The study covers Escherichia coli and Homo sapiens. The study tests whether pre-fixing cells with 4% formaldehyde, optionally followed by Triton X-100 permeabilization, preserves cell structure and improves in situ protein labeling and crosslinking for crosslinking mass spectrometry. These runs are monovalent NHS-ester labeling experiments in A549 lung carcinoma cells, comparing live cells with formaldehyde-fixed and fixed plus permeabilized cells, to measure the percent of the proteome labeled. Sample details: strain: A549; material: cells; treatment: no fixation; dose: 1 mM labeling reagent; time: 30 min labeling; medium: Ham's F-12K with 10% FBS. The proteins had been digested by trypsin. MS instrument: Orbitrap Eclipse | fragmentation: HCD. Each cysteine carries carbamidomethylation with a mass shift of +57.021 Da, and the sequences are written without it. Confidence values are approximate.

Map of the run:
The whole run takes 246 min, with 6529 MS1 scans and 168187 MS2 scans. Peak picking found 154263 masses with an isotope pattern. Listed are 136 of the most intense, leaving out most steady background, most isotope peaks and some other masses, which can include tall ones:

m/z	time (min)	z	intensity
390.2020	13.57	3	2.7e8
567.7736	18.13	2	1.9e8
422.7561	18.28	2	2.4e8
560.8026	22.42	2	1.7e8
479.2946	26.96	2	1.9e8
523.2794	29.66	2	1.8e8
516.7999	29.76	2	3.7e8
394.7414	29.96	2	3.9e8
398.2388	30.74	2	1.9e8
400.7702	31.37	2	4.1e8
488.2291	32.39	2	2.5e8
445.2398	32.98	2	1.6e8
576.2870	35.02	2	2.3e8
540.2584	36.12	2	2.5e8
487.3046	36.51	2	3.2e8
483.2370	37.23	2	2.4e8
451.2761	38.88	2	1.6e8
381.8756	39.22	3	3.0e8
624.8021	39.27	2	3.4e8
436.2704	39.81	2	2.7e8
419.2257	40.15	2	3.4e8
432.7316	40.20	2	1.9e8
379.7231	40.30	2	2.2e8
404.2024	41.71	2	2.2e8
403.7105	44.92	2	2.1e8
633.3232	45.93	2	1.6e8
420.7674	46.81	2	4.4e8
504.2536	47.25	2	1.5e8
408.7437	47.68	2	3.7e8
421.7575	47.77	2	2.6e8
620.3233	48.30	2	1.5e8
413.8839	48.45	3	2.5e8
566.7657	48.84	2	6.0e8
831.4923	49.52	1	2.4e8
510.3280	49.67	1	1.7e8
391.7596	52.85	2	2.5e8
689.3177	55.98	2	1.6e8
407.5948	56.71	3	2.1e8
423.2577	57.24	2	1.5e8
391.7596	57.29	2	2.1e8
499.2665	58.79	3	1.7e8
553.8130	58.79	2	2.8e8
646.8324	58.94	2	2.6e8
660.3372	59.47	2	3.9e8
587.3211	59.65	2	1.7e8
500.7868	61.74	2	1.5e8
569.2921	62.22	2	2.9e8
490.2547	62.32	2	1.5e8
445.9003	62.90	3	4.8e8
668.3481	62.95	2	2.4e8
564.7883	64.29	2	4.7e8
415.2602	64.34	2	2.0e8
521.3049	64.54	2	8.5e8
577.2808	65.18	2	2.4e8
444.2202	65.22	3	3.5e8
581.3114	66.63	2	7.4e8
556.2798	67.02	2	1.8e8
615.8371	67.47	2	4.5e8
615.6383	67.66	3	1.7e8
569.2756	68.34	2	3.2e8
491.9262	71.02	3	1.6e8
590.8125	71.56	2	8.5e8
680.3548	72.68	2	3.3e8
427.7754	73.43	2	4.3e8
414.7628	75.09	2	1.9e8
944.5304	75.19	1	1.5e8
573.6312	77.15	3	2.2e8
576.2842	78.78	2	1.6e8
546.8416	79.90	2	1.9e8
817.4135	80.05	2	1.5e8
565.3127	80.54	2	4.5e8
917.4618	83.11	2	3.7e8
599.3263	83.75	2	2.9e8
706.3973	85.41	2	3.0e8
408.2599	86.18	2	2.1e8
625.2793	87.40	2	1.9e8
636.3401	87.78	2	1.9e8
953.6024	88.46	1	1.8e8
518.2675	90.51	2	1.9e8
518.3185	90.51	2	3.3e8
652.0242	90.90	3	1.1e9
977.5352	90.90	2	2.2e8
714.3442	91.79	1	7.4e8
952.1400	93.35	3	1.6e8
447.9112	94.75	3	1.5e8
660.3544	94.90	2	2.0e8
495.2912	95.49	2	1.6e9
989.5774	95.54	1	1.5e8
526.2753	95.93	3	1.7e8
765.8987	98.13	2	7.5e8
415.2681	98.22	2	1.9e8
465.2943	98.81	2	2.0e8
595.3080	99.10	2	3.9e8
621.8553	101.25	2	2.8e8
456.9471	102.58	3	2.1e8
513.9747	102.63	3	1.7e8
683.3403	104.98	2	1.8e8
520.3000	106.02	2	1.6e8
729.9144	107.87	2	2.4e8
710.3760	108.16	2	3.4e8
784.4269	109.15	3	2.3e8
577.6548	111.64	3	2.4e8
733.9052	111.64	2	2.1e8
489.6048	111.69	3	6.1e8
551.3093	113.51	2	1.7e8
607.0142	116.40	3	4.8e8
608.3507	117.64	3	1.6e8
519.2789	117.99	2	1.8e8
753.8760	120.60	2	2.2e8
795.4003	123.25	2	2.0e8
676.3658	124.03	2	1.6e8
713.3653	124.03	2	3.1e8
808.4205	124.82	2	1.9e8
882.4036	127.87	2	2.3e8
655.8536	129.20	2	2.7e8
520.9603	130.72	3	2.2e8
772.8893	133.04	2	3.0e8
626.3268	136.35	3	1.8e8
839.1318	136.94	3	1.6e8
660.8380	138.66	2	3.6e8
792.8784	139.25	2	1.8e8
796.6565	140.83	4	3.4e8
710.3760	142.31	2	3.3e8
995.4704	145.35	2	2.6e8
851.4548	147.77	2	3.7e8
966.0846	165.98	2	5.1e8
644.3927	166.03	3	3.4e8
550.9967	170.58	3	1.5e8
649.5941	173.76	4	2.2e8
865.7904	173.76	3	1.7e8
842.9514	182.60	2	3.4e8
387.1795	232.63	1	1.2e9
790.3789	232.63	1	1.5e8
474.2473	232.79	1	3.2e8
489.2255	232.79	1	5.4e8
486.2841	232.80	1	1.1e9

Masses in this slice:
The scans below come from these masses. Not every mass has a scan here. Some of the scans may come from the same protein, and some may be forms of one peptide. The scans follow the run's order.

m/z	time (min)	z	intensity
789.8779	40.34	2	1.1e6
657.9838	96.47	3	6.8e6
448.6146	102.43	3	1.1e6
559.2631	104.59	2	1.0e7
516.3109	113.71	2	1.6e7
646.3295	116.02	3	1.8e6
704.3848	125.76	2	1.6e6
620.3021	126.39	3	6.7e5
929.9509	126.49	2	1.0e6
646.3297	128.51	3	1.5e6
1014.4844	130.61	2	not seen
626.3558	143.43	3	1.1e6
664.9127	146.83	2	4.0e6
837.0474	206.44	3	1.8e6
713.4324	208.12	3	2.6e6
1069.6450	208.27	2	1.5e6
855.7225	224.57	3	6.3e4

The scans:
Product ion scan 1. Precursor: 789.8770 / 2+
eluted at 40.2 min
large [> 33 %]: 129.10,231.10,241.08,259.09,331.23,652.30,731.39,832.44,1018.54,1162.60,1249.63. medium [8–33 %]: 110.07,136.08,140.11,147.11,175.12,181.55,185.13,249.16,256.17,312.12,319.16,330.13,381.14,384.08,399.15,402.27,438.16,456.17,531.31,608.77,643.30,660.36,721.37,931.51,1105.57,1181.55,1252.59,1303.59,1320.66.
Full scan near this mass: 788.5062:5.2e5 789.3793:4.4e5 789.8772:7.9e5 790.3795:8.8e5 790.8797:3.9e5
Peptide matches:
#1 EEASGSSVTAEEAK(+56.03)K: 0.90
Protein: X-ray repair cross-complementing protein 5 (XRCC5, P13010)
Marked peaks: 147.11 -> y1; 331.23 -> y2; 402.27 -> y3; 531.31 -> y4; 660.36 -> y5; 731.39 -> y6; 832.44 -> y7; 931.51 -> y8; 1018.54 -> y9; 1105.57 -> y10; 1162.60 -> y11; 1249.63 -> y12; 1320.66 -> y13; 259.09 -> b2; 330.13 -> b3; 129.10 -> y1-H2O; 241.08 -> b2-H2O; 312.12 -> b3-H2O; 399.15 -> b4-H2O; 456.17 -> b5-H2O; 231.10 -> a2; 256.17 -> internal AK(+56.03)

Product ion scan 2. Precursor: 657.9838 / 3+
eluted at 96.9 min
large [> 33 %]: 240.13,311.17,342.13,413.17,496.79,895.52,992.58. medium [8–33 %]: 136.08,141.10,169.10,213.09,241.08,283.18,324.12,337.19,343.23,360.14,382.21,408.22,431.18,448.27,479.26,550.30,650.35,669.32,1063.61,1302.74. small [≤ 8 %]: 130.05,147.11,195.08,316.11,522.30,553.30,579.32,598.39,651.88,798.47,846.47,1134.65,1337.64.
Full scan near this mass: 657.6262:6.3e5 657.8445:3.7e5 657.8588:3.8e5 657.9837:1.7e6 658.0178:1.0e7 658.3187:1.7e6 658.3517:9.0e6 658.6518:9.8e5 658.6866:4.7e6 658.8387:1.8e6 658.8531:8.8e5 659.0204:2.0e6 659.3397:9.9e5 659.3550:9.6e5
Peptide matches:
#1 YGSDIVPFSKVDEEQMK: 0.60
Protein: X-ray repair cross-complementing protein 5 (XRCC5, P13010), if the peptide is right
Marked peaks: 147.11 -> y1; 1337.64 -> y11; 669.32 -> y11²⁺; 136.08 -> immonium Y

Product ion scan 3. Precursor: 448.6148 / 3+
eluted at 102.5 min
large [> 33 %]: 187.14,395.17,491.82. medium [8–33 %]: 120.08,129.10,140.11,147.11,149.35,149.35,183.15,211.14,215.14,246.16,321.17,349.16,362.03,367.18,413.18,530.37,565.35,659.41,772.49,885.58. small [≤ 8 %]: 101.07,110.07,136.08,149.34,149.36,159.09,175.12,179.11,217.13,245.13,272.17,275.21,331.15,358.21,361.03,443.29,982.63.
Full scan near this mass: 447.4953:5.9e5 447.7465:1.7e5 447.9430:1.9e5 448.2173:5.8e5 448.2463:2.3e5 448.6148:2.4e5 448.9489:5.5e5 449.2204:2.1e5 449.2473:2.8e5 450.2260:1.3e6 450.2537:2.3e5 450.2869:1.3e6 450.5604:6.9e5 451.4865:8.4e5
Peptide matches:
#1 TLFPLIEAK(+56.03)KK: 0.85
Protein: X-ray repair cross-complementing protein 5 (XRCC5, P13010)
Marked peaks: 147.11 -> y1; 275.21 -> y2; 530.37 -> y4; 659.41 -> y5; 772.49 -> y6; 885.58 -> y7; 443.29 -> y7²⁺; 982.63 -> y8; 491.82 -> y8²⁺; 565.35 -> y9²⁺; 215.14 -> b2; 129.10 -> y1-H2O; 187.14 -> a2; 183.15 -> internal PL-CO; 211.14 -> internal PL; 217.13 -> internal FP-CO; 245.13 -> internal FP; 358.21 -> internal LFP; 120.08 -> immonium F

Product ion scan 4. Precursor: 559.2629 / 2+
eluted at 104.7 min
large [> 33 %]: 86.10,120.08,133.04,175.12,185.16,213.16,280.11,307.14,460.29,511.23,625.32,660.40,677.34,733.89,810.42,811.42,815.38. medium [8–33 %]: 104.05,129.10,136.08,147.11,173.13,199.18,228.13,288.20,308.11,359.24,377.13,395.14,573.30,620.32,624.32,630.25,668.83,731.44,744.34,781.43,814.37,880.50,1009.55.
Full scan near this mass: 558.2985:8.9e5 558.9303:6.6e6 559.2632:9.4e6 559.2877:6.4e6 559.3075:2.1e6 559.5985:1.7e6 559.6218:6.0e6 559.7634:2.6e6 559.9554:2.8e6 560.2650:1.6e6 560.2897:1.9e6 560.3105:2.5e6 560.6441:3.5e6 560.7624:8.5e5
Peptide matches:
#1 CFSVLGFCK: 0.99
Protein: X-ray repair cross-complementing protein 5 (XRCC5, P13010)
Marked peaks: 147.11 -> y1; 307.14 -> y2; 511.23 -> y4; 624.32 -> y5; 810.42 -> y7; 308.11 -> b2; 395.14 -> b3; 129.10 -> y1-H2O; 377.13 -> b3-H2O; 133.04 -> a1; 280.11 -> a2; 86.10 -> immonium L/I; 120.08 -> immonium F
Likely co-fragmented peptide: FSHEEIAMATVTALR/3 at m/z 559.29, with 175.12 -> y1; 288.20 -> y2; 359.24 -> y3; 460.29 -> y4; 630.25 -> b5; 660.40 -> y6; 731.44 -> y7; 814.37 -> b7

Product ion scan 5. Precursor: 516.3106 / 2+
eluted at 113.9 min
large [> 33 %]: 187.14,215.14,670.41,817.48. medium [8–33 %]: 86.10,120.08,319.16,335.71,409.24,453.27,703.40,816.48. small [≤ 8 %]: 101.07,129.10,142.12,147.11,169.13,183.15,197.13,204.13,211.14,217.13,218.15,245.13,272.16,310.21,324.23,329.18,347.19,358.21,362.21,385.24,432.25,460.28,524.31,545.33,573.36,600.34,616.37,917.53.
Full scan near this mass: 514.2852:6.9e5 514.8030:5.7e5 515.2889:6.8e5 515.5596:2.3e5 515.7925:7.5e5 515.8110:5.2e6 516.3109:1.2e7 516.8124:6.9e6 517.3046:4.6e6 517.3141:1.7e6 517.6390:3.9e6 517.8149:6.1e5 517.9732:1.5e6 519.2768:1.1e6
Against scan 3, this peptide measures about 312.22 Da lighter. Recurring here: that scan's b2 and y1. Shifted by that mass: scan 3's y4 to 218.15 (y2 here), y5 to 347.19 (y3 here), y6 to 460.28 (y4 here), y7 to 573.36 (y5 here), y8 to 670.41 (y6 here).
Peptide matches:
#1 TLFPLIEAK: 0.99
Protein: X-ray repair cross-complementing protein 5 (XRCC5, P13010)
Marked peaks: 147.11 -> y1; 218.15 -> y2; 347.19 -> y3; 460.28 -> y4; 573.36 -> y5; 670.41 -> y6; 335.71 -> y6²⁺; 817.48 -> y7; 409.24 -> y7²⁺; 215.14 -> b2; 362.21 -> b3; 129.10 -> y1-H2O; 329.18 -> y3-H2O; 197.13 -> b2-H2O; 187.14 -> a2; 183.15 -> internal PL-CO; 211.14 -> internal PL; 217.13 -> internal FP-CO; 245.13 -> internal FP; 324.23 -> internal PLI; 358.21 -> internal LFP; 453.27 -> internal PLIE; 524.31 -> internal PLIEA; 86.10 -> immonium L/I; 120.08 -> immonium F
Likely co-fragmented peptide: LTLSALLDGK/2 at m/z 515.81, with 204.13 -> y2; 319.16 -> y3; 432.25 -> y4; 545.33 -> y5; 616.37 -> y6; 703.40 -> y7; 816.48 -> y8; 917.53 -> y9

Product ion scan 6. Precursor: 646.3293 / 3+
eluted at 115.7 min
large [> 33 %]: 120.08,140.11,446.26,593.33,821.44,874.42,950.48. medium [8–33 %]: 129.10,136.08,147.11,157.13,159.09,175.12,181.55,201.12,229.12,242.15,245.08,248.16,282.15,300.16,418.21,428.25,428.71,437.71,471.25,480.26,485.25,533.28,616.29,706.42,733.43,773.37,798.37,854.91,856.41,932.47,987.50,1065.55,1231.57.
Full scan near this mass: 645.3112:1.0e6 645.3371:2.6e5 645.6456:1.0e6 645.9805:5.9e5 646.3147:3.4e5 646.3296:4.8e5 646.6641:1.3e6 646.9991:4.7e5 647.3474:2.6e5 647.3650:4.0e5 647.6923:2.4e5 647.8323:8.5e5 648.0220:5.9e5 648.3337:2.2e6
Peptide matches:
#1 K(+56.03)DEKTDTLEDLFPTTK: 0.85
Protein: X-ray repair cross-complementing protein 5 (XRCC5, P13010)
Marked peaks: 147.11 -> y1; 248.16 -> y2; 446.26 -> y4; 593.33 -> y5; 706.42 -> y6; 821.44 -> y7; 950.48 -> y8; 300.16 -> b2; 773.37 -> b6; 874.42 -> b7; 437.71 -> b7²⁺; 987.50 -> b8; 1231.57 -> b10; 616.29 -> b10²⁺; 129.10 -> y1-H2O; 428.25 -> y4-H2O; 932.47 -> y8-H2O; 282.15 -> b2-H2O; 856.41 -> b7-H2O; 428.71 -> b7-H2O²⁺; 485.25 -> b8-H2O²⁺; 157.13 -> a1; 201.12 -> internal DL-CO; 229.12 -> internal DL; 245.08 -> internal DE; 120.08 -> immonium F

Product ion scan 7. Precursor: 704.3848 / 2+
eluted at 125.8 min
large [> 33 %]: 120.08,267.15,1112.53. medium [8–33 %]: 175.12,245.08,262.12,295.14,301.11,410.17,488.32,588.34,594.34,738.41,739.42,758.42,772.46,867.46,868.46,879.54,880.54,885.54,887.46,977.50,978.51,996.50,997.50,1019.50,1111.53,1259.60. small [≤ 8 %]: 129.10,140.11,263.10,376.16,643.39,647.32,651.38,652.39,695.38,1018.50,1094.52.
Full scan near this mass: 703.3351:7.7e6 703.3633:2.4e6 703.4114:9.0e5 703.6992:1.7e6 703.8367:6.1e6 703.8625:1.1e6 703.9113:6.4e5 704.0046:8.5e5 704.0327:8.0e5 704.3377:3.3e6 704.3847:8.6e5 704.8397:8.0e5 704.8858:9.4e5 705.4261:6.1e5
Peptide matches:
#1 FNNFLK(+56.03)ALQEK: 0.75
Protein: X-ray repair cross-complementing protein 5 (XRCC5, P13010), if the peptide is right
Marked peaks: 588.34 -> y5; 772.46 -> y6; 885.54 -> y7; 262.12 -> b2; 376.16 -> b3; 129.10 -> y1-H2O; 695.38 -> precursor-H2O²⁺; 120.08 -> immonium F

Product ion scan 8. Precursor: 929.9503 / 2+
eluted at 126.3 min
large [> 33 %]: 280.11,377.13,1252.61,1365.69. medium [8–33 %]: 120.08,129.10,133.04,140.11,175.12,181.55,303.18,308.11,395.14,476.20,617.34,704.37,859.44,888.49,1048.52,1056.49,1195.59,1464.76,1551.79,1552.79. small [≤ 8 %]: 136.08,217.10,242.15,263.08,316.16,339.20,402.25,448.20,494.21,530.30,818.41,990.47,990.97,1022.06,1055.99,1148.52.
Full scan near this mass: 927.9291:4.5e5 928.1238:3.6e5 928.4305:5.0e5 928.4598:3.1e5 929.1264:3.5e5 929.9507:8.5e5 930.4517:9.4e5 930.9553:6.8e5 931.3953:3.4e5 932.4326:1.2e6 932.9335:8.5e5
Against scan 4, this peptide measures about 741.37 Da heavier. Shared peaks include that scan's b2 and b3. Moved by the same mass: that scan's y1 to 888.49 (y7 here), y2 to 1048.52 (y8 here), y4 to 1252.61 (y10 here), y5 to 1365.69 (y11 here), y7 to 1551.79 (y13 here).
Peptide matches:
#1 CFSVLGFCK(+56.03)SSQVQR: 0.90
Protein: X-ray repair cross-complementing protein 5 (XRCC5, P13010)
Marked peaks: 175.12 -> y1; 303.18 -> y2; 402.25 -> y3; 530.30 -> y4; 617.34 -> y5; 704.37 -> y6; 888.49 -> y7; 1048.52 -> y8; 1195.59 -> y9; 1252.61 -> y10; 1365.69 -> y11; 1464.76 -> y12; 1551.79 -> y13; 308.11 -> b2; 395.14 -> b3; 494.21 -> b4; 377.13 -> b3-H2O; 476.20 -> b4-H2O; 133.04 -> a1; 280.11 -> a2; 120.08 -> immonium F; 1552.79 -> y13 isotope

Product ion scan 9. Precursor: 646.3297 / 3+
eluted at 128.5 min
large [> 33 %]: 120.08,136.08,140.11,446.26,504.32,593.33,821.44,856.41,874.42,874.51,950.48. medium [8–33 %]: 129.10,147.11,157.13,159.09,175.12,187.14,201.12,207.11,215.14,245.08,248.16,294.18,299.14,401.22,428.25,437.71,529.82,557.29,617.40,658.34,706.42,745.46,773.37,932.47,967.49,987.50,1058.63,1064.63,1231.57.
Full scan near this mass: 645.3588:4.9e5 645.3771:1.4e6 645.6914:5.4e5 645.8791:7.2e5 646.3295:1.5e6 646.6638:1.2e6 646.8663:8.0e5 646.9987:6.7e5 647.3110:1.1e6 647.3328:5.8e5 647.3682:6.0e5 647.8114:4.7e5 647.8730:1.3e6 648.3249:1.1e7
Same precursor as scan 6, but 13 min later. A modification may sit on another residue here, which would move the fragments between the two sites. Shared peaks include that scan's b10, y1, y2, y4, y5, y6, y7 and y8.
Peptide matches:
#1 KDEK(+56.03)TDTLEDLFPTTK: 0.75
#2 K(+56.03)DEKTDTLEDLFPTTK: 0.10
Protein: X-ray repair cross-complementing protein 5 (XRCC5, P13010)
Marked peaks (best match): 147.11 -> y1; 248.16 -> y2; 446.26 -> y4; 593.33 -> y5; 706.42 -> y6; 821.44 -> y7; 950.48 -> y8; 557.29 -> b4; 658.34 -> b5; 773.37 -> b6; 874.42 -> b7; 437.71 -> b7²⁺; 987.50 -> b8; 1231.57 -> b10; 129.10 -> y1-H2O; 428.25 -> y4-H2O; 932.47 -> y8-H2O; 856.41 -> b7-H2O; 187.14 -> internal TL-CO; 215.14 -> internal TL; 245.08 -> internal DE; 120.08 -> immonium F

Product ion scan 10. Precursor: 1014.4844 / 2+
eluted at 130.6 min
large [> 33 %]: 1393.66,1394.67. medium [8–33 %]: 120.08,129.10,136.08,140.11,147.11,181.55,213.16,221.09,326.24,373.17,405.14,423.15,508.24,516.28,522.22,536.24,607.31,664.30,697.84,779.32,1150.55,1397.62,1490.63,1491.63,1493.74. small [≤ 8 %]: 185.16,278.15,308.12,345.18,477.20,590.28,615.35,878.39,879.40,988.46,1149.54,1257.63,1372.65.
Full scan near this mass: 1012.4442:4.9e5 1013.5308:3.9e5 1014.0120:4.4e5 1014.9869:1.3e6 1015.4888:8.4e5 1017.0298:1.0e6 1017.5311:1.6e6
Peptide matches:
#1 YGSDIVPFSK(+56.03)VDEEQMK: 0.90
Protein: X-ray repair cross-complementing protein 5 (XRCC5, P13010)
Marked peaks: 147.11 -> y1; 278.15 -> y2; 664.30 -> y5; 779.32 -> y6; 878.39 -> y7; 1149.54 -> y9; 1393.66 -> y11; 221.09 -> b2; 308.12 -> b3; 423.15 -> b4; 536.24 -> b5; 129.10 -> y1-H2O; 405.14 -> b4-H2O; 508.24 -> a5; 373.17 -> internal GSDI; 516.28 -> internal PFSK(+56.03); 615.35 -> internal PFSK(+56.03)V; 120.08 -> immonium F; 136.08 -> immonium Y; 879.40 -> y7 isotope; 1150.55 -> y9 isotope

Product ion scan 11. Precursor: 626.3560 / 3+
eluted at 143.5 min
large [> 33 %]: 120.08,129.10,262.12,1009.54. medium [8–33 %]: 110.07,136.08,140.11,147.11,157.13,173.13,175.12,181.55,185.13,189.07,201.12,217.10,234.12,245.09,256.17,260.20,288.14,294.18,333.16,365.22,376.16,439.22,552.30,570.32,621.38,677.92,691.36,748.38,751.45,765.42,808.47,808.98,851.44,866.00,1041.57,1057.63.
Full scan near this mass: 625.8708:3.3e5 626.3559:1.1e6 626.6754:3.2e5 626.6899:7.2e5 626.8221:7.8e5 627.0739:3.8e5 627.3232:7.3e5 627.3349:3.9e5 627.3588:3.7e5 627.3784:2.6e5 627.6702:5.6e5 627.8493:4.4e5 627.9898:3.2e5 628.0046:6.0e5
Peptide matches:
#1 FNNFLK(+56.03)ALQEKVEIK: 0.85
Protein: X-ray repair cross-complementing protein 5 (XRCC5, P13010)
Marked peaks: 147.11 -> y1; 260.20 -> y2; 1057.63 -> y9; 621.38 -> y10²⁺; 677.92 -> y11²⁺; 751.45 -> y12²⁺; 808.47 -> y13²⁺; 262.12 -> b2; 376.16 -> b3; 129.10 -> y1-H2O; 245.09 -> b2-NH3; 234.12 -> a2; 120.08 -> immonium F; 808.98 -> y13²⁺ isotope

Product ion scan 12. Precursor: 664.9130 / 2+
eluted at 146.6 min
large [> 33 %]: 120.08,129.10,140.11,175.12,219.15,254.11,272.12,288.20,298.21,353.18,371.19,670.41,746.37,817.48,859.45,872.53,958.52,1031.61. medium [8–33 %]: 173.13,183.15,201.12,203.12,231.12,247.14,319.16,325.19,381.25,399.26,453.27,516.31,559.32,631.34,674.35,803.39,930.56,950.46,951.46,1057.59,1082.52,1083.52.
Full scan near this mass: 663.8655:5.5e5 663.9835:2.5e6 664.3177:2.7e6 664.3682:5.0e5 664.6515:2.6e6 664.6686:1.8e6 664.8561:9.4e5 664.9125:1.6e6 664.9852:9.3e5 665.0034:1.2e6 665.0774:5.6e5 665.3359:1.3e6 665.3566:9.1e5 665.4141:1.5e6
Peptide matches:
#1 IK(+56.03)TLFPLIEAK: 0.40
Protein: X-ray repair cross-complementing protein 5 (XRCC5, P13010), if the peptide is right
Marked peaks: 670.41 -> y6; 817.48 -> y7; 930.56 -> y8; 1031.61 -> y9; 516.31 -> y9²⁺; 298.21 -> b2; 399.26 -> b3; 129.10 -> y1-H2O; 201.12 -> y2-NH3; 381.25 -> b3-H2O; 453.27 -> internal PLIE; 120.08 -> immonium F

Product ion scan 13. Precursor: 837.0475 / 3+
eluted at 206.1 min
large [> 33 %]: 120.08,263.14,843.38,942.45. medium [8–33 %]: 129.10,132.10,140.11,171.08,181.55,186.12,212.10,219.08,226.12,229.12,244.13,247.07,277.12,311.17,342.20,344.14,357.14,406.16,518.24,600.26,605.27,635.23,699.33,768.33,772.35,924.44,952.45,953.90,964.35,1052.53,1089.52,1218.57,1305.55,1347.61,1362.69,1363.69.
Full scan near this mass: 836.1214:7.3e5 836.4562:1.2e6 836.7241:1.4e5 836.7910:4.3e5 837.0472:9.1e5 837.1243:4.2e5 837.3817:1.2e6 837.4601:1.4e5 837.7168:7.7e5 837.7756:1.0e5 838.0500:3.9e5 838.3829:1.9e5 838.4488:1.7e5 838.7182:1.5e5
Peptide matches:
#1 DKPSGDTAAVFEEGGDVDDLLDMI: 0.90
Protein: X-ray repair cross-complementing protein 5 (XRCC5, P13010)
Marked peaks: 132.10 -> y1; 263.14 -> y2; 244.13 -> b2; 600.26 -> b6; 772.35 -> b8; 843.38 -> b9; 942.45 -> b10; 1089.52 -> b11; 1218.57 -> b12; 1347.61 -> b13; 226.12 -> b2-H2O; 924.44 -> b10-H2O; 219.08 -> internal DM-CO; 229.12 -> internal DL; 247.07 -> internal DM; 277.12 -> internal FE; 342.20 -> internal DLL; 344.14 -> internal DDL; 357.14 -> internal PSGD; 406.16 -> internal FEE; 120.08 -> immonium F

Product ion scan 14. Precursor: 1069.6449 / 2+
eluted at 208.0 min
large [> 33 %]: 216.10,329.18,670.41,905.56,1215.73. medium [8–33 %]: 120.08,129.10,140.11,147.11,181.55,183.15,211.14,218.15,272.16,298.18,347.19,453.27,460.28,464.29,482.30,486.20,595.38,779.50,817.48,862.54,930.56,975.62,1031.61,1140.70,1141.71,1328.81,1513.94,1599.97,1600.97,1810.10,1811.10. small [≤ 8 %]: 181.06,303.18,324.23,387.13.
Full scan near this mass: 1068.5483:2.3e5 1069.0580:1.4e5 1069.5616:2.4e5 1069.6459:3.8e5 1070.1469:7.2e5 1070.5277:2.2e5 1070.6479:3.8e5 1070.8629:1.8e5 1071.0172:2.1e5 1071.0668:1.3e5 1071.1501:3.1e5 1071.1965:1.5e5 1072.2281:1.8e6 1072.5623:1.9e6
Relative to scan 5, this peptide measures about 1106.67 Da heavier. Shared peaks include that scan's y1, y2, y3, y4, y6 and y7.
Peptide matches:
#1 SQIPLSK(+56.03)IK(+56.03)TLFPLIEAK: 0.90
Protein: X-ray repair cross-complementing protein 5 (XRCC5, P13010)
Marked peaks: 147.11 -> y1; 218.15 -> y2; 347.19 -> y3; 460.28 -> y4; 670.41 -> y6; 817.48 -> y7; 930.56 -> y8; 1031.61 -> y9; 1215.73 -> y10; 1328.81 -> y11; 1599.97 -> y13; 1810.10 -> y15; 905.56 -> y15²⁺; 216.10 -> b2; 329.18 -> b3; 129.10 -> y1-H2O; 183.15 -> internal IP-CO; 211.14 -> internal IP; 272.16 -> internal SK(+56.03); 298.18 -> internal PLS; 324.23 -> internal IPL; 453.27 -> internal PLIE; 482.30 -> internal PLSK(+56.03); 595.38 -> internal PLSK(+56.03)I; 779.50 -> internal PLSK(+56.03)IK(+56.03); 120.08 -> immonium F; 1600.97 -> y13 isotope; 1811.10 -> y15 isotope

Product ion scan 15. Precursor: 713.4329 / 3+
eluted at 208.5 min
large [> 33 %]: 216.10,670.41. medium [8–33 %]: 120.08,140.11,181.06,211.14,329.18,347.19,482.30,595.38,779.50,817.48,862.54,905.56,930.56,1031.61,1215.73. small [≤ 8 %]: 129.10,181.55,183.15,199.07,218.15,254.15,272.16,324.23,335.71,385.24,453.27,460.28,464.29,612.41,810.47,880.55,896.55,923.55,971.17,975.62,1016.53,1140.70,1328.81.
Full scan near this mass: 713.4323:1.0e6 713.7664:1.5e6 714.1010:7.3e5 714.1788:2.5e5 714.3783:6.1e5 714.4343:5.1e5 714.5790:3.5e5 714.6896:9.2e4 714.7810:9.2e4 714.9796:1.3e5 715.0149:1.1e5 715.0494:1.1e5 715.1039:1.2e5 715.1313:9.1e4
The same neutral mass as scan 14, at another charge and at about the same time. Recurring here: scan 14's y4, y6, y7, y8, y9, y10, y11 and y15²⁺.
Peptide matches:
#1 SQIPLSK(+56.03)IK(+56.03)TLFPLIEAK: 0.85
Protein: X-ray repair cross-complementing protein 5 (XRCC5, P13010)
Marked peaks: 218.15 -> y2; 347.19 -> y3; 460.28 -> y4; 670.41 -> y6; 335.71 -> y6²⁺; 817.48 -> y7; 930.56 -> y8; 1031.61 -> y9; 1215.73 -> y10; 1328.81 -> y11; 905.56 -> y15²⁺; 216.10 -> b2; 329.18 -> b3; 810.47 -> b7; 923.55 -> b8; 896.55 -> b15²⁺; 129.10 -> y1-H2O; 199.07 -> b2-NH3; 183.15 -> internal IP-CO; 211.14 -> internal IP; 254.15 -> internal SK(+56.03)-H2O; 272.16 -> internal SK(+56.03); 324.23 -> internal IPL; 385.24 -> internal LSK(+56.03); 453.27 -> internal PLIE; 482.30 -> internal PLSK(+56.03); 595.38 -> internal PLSK(+56.03)I; 779.50 -> internal PLSK(+56.03)IK(+56.03); 120.08 -> immonium F

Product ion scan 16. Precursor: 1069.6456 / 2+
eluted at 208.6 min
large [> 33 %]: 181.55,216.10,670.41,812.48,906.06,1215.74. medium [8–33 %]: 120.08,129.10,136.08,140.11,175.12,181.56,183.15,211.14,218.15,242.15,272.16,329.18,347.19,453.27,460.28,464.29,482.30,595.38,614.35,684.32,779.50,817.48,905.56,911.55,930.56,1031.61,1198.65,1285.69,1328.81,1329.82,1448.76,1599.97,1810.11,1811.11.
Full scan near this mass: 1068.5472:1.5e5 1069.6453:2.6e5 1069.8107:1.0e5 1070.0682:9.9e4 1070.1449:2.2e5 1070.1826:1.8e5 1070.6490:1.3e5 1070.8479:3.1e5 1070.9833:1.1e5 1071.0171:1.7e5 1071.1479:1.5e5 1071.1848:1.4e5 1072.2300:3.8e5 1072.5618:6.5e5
Same neutral mass as scan 15, in a different charge state and at about the same time. The peaks in common include that scan's y4, y6, y7, y8, y9, y10, y11 and y15²⁺.
Peptide matches:
#1 SQIPLSK(+56.03)IK(+56.03)TLFPLIEAK: 0.90
Protein: X-ray repair cross-complementing protein 5 (XRCC5, P13010)
Marked peaks: 218.15 -> y2; 347.19 -> y3; 460.28 -> y4; 670.41 -> y6; 817.48 -> y7; 930.56 -> y8; 1031.61 -> y9; 1215.74 -> y10; 1328.81 -> y11; 1599.97 -> y13; 1810.11 -> y15; 905.56 -> y15²⁺; 216.10 -> b2; 329.18 -> b3; 129.10 -> y1-H2O; 183.15 -> internal IP-CO; 211.14 -> internal IP; 242.15 -> internal QI; 272.16 -> internal SK(+56.03); 453.27 -> internal PLIE; 482.30 -> internal PLSK(+56.03); 595.38 -> internal PLSK(+56.03)I; 779.50 -> internal PLSK(+56.03)IK(+56.03); 120.08 -> immonium F; 906.06 -> y15²⁺ isotope; 1329.82 -> y11 isotope; 1811.11 -> y15 isotope

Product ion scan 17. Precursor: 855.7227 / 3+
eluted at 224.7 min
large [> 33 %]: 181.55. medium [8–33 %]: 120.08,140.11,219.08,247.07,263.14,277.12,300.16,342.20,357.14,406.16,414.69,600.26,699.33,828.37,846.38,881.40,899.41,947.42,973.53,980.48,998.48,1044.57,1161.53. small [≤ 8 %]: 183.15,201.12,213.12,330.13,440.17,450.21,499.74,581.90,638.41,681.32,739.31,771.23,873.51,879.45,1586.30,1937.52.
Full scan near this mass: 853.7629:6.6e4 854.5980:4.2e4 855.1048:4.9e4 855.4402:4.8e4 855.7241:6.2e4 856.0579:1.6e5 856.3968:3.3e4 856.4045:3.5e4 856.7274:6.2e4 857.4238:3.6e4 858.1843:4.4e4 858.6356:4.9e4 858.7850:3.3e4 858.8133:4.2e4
Peptide matches:
#1 DK(+56.03)PSGDTAAVFEEGGDVDDLLDMI: 0.35
Protein: X-ray repair cross-complementing protein 5 (XRCC5, P13010), if the peptide is right
Marked peaks: 263.14 -> y2; 300.16 -> b2; 828.37 -> b8; 414.69 -> b8²⁺; 899.41 -> b9; 450.21 -> b9²⁺; 998.48 -> b10; 499.74 -> b10²⁺; 881.40 -> b9-H2O; 980.48 -> b10-H2O; 330.13 -> internal DVD; 342.20 -> internal DLL; 357.14 -> internal PSGD; 406.16 -> internal FEE; 120.08 -> immonium F

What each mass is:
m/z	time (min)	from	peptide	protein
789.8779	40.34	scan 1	EEASGSSVTAEEAK(+56.03)K	XRCC5
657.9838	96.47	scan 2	YGSDIVPFSKVDEEQMK (uncertain)	XRCC5, if the peptide is right
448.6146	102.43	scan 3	TLFPLIEAK(+56.03)KK	XRCC5
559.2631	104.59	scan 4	CFSVLGFCK	XRCC5
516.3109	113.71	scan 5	TLFPLIEAK	XRCC5
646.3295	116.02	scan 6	K(+56.03)DEKTDTLEDLFPTTK	XRCC5
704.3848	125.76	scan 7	FNNFLK(+56.03)ALQEK (uncertain)	XRCC5, if the peptide is right
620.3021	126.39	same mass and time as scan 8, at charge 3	CFSVLGFCK(+56.03)SSQVQR	XRCC5
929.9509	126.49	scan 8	CFSVLGFCK(+56.03)SSQVQR	XRCC5
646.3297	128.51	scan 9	KDEK(+56.03)TDTLEDLFPTTK (site uncertain)	XRCC5
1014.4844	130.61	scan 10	YGSDIVPFSK(+56.03)VDEEQMK	XRCC5
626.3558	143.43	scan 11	FNNFLK(+56.03)ALQEKVEIK	XRCC5
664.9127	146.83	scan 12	IK(+56.03)TLFPLIEAK (only a guess)	XRCC5, if the peptide is right
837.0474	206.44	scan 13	DKPSGDTAAVFEEGGDVDDLLDMI	XRCC5
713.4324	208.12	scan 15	SQIPLSK(+56.03)IK(+56.03)TLFPLIEAK	XRCC5
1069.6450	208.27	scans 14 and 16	SQIPLSK(+56.03)IK(+56.03)TLFPLIEAK	XRCC5
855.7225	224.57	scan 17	DK(+56.03)PSGDTAAVFEEGGDVDDLLDMI (only a guess)	XRCC5, if the peptide is right

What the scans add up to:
- Scans 1, 3, 4, 5, 6, 8, 9, 10, 11, 13, 14, 15 and 16: 10 peptides of X-ray repair cross-complementing protein 5 (XRCC5, P13010). These scans cover residues 316-332, 339-353, 466-481, 526-545, 655-669, 689-703 and 709-732 of its 732 residues. Scans 2, 7, 12 and 17 may belong here too.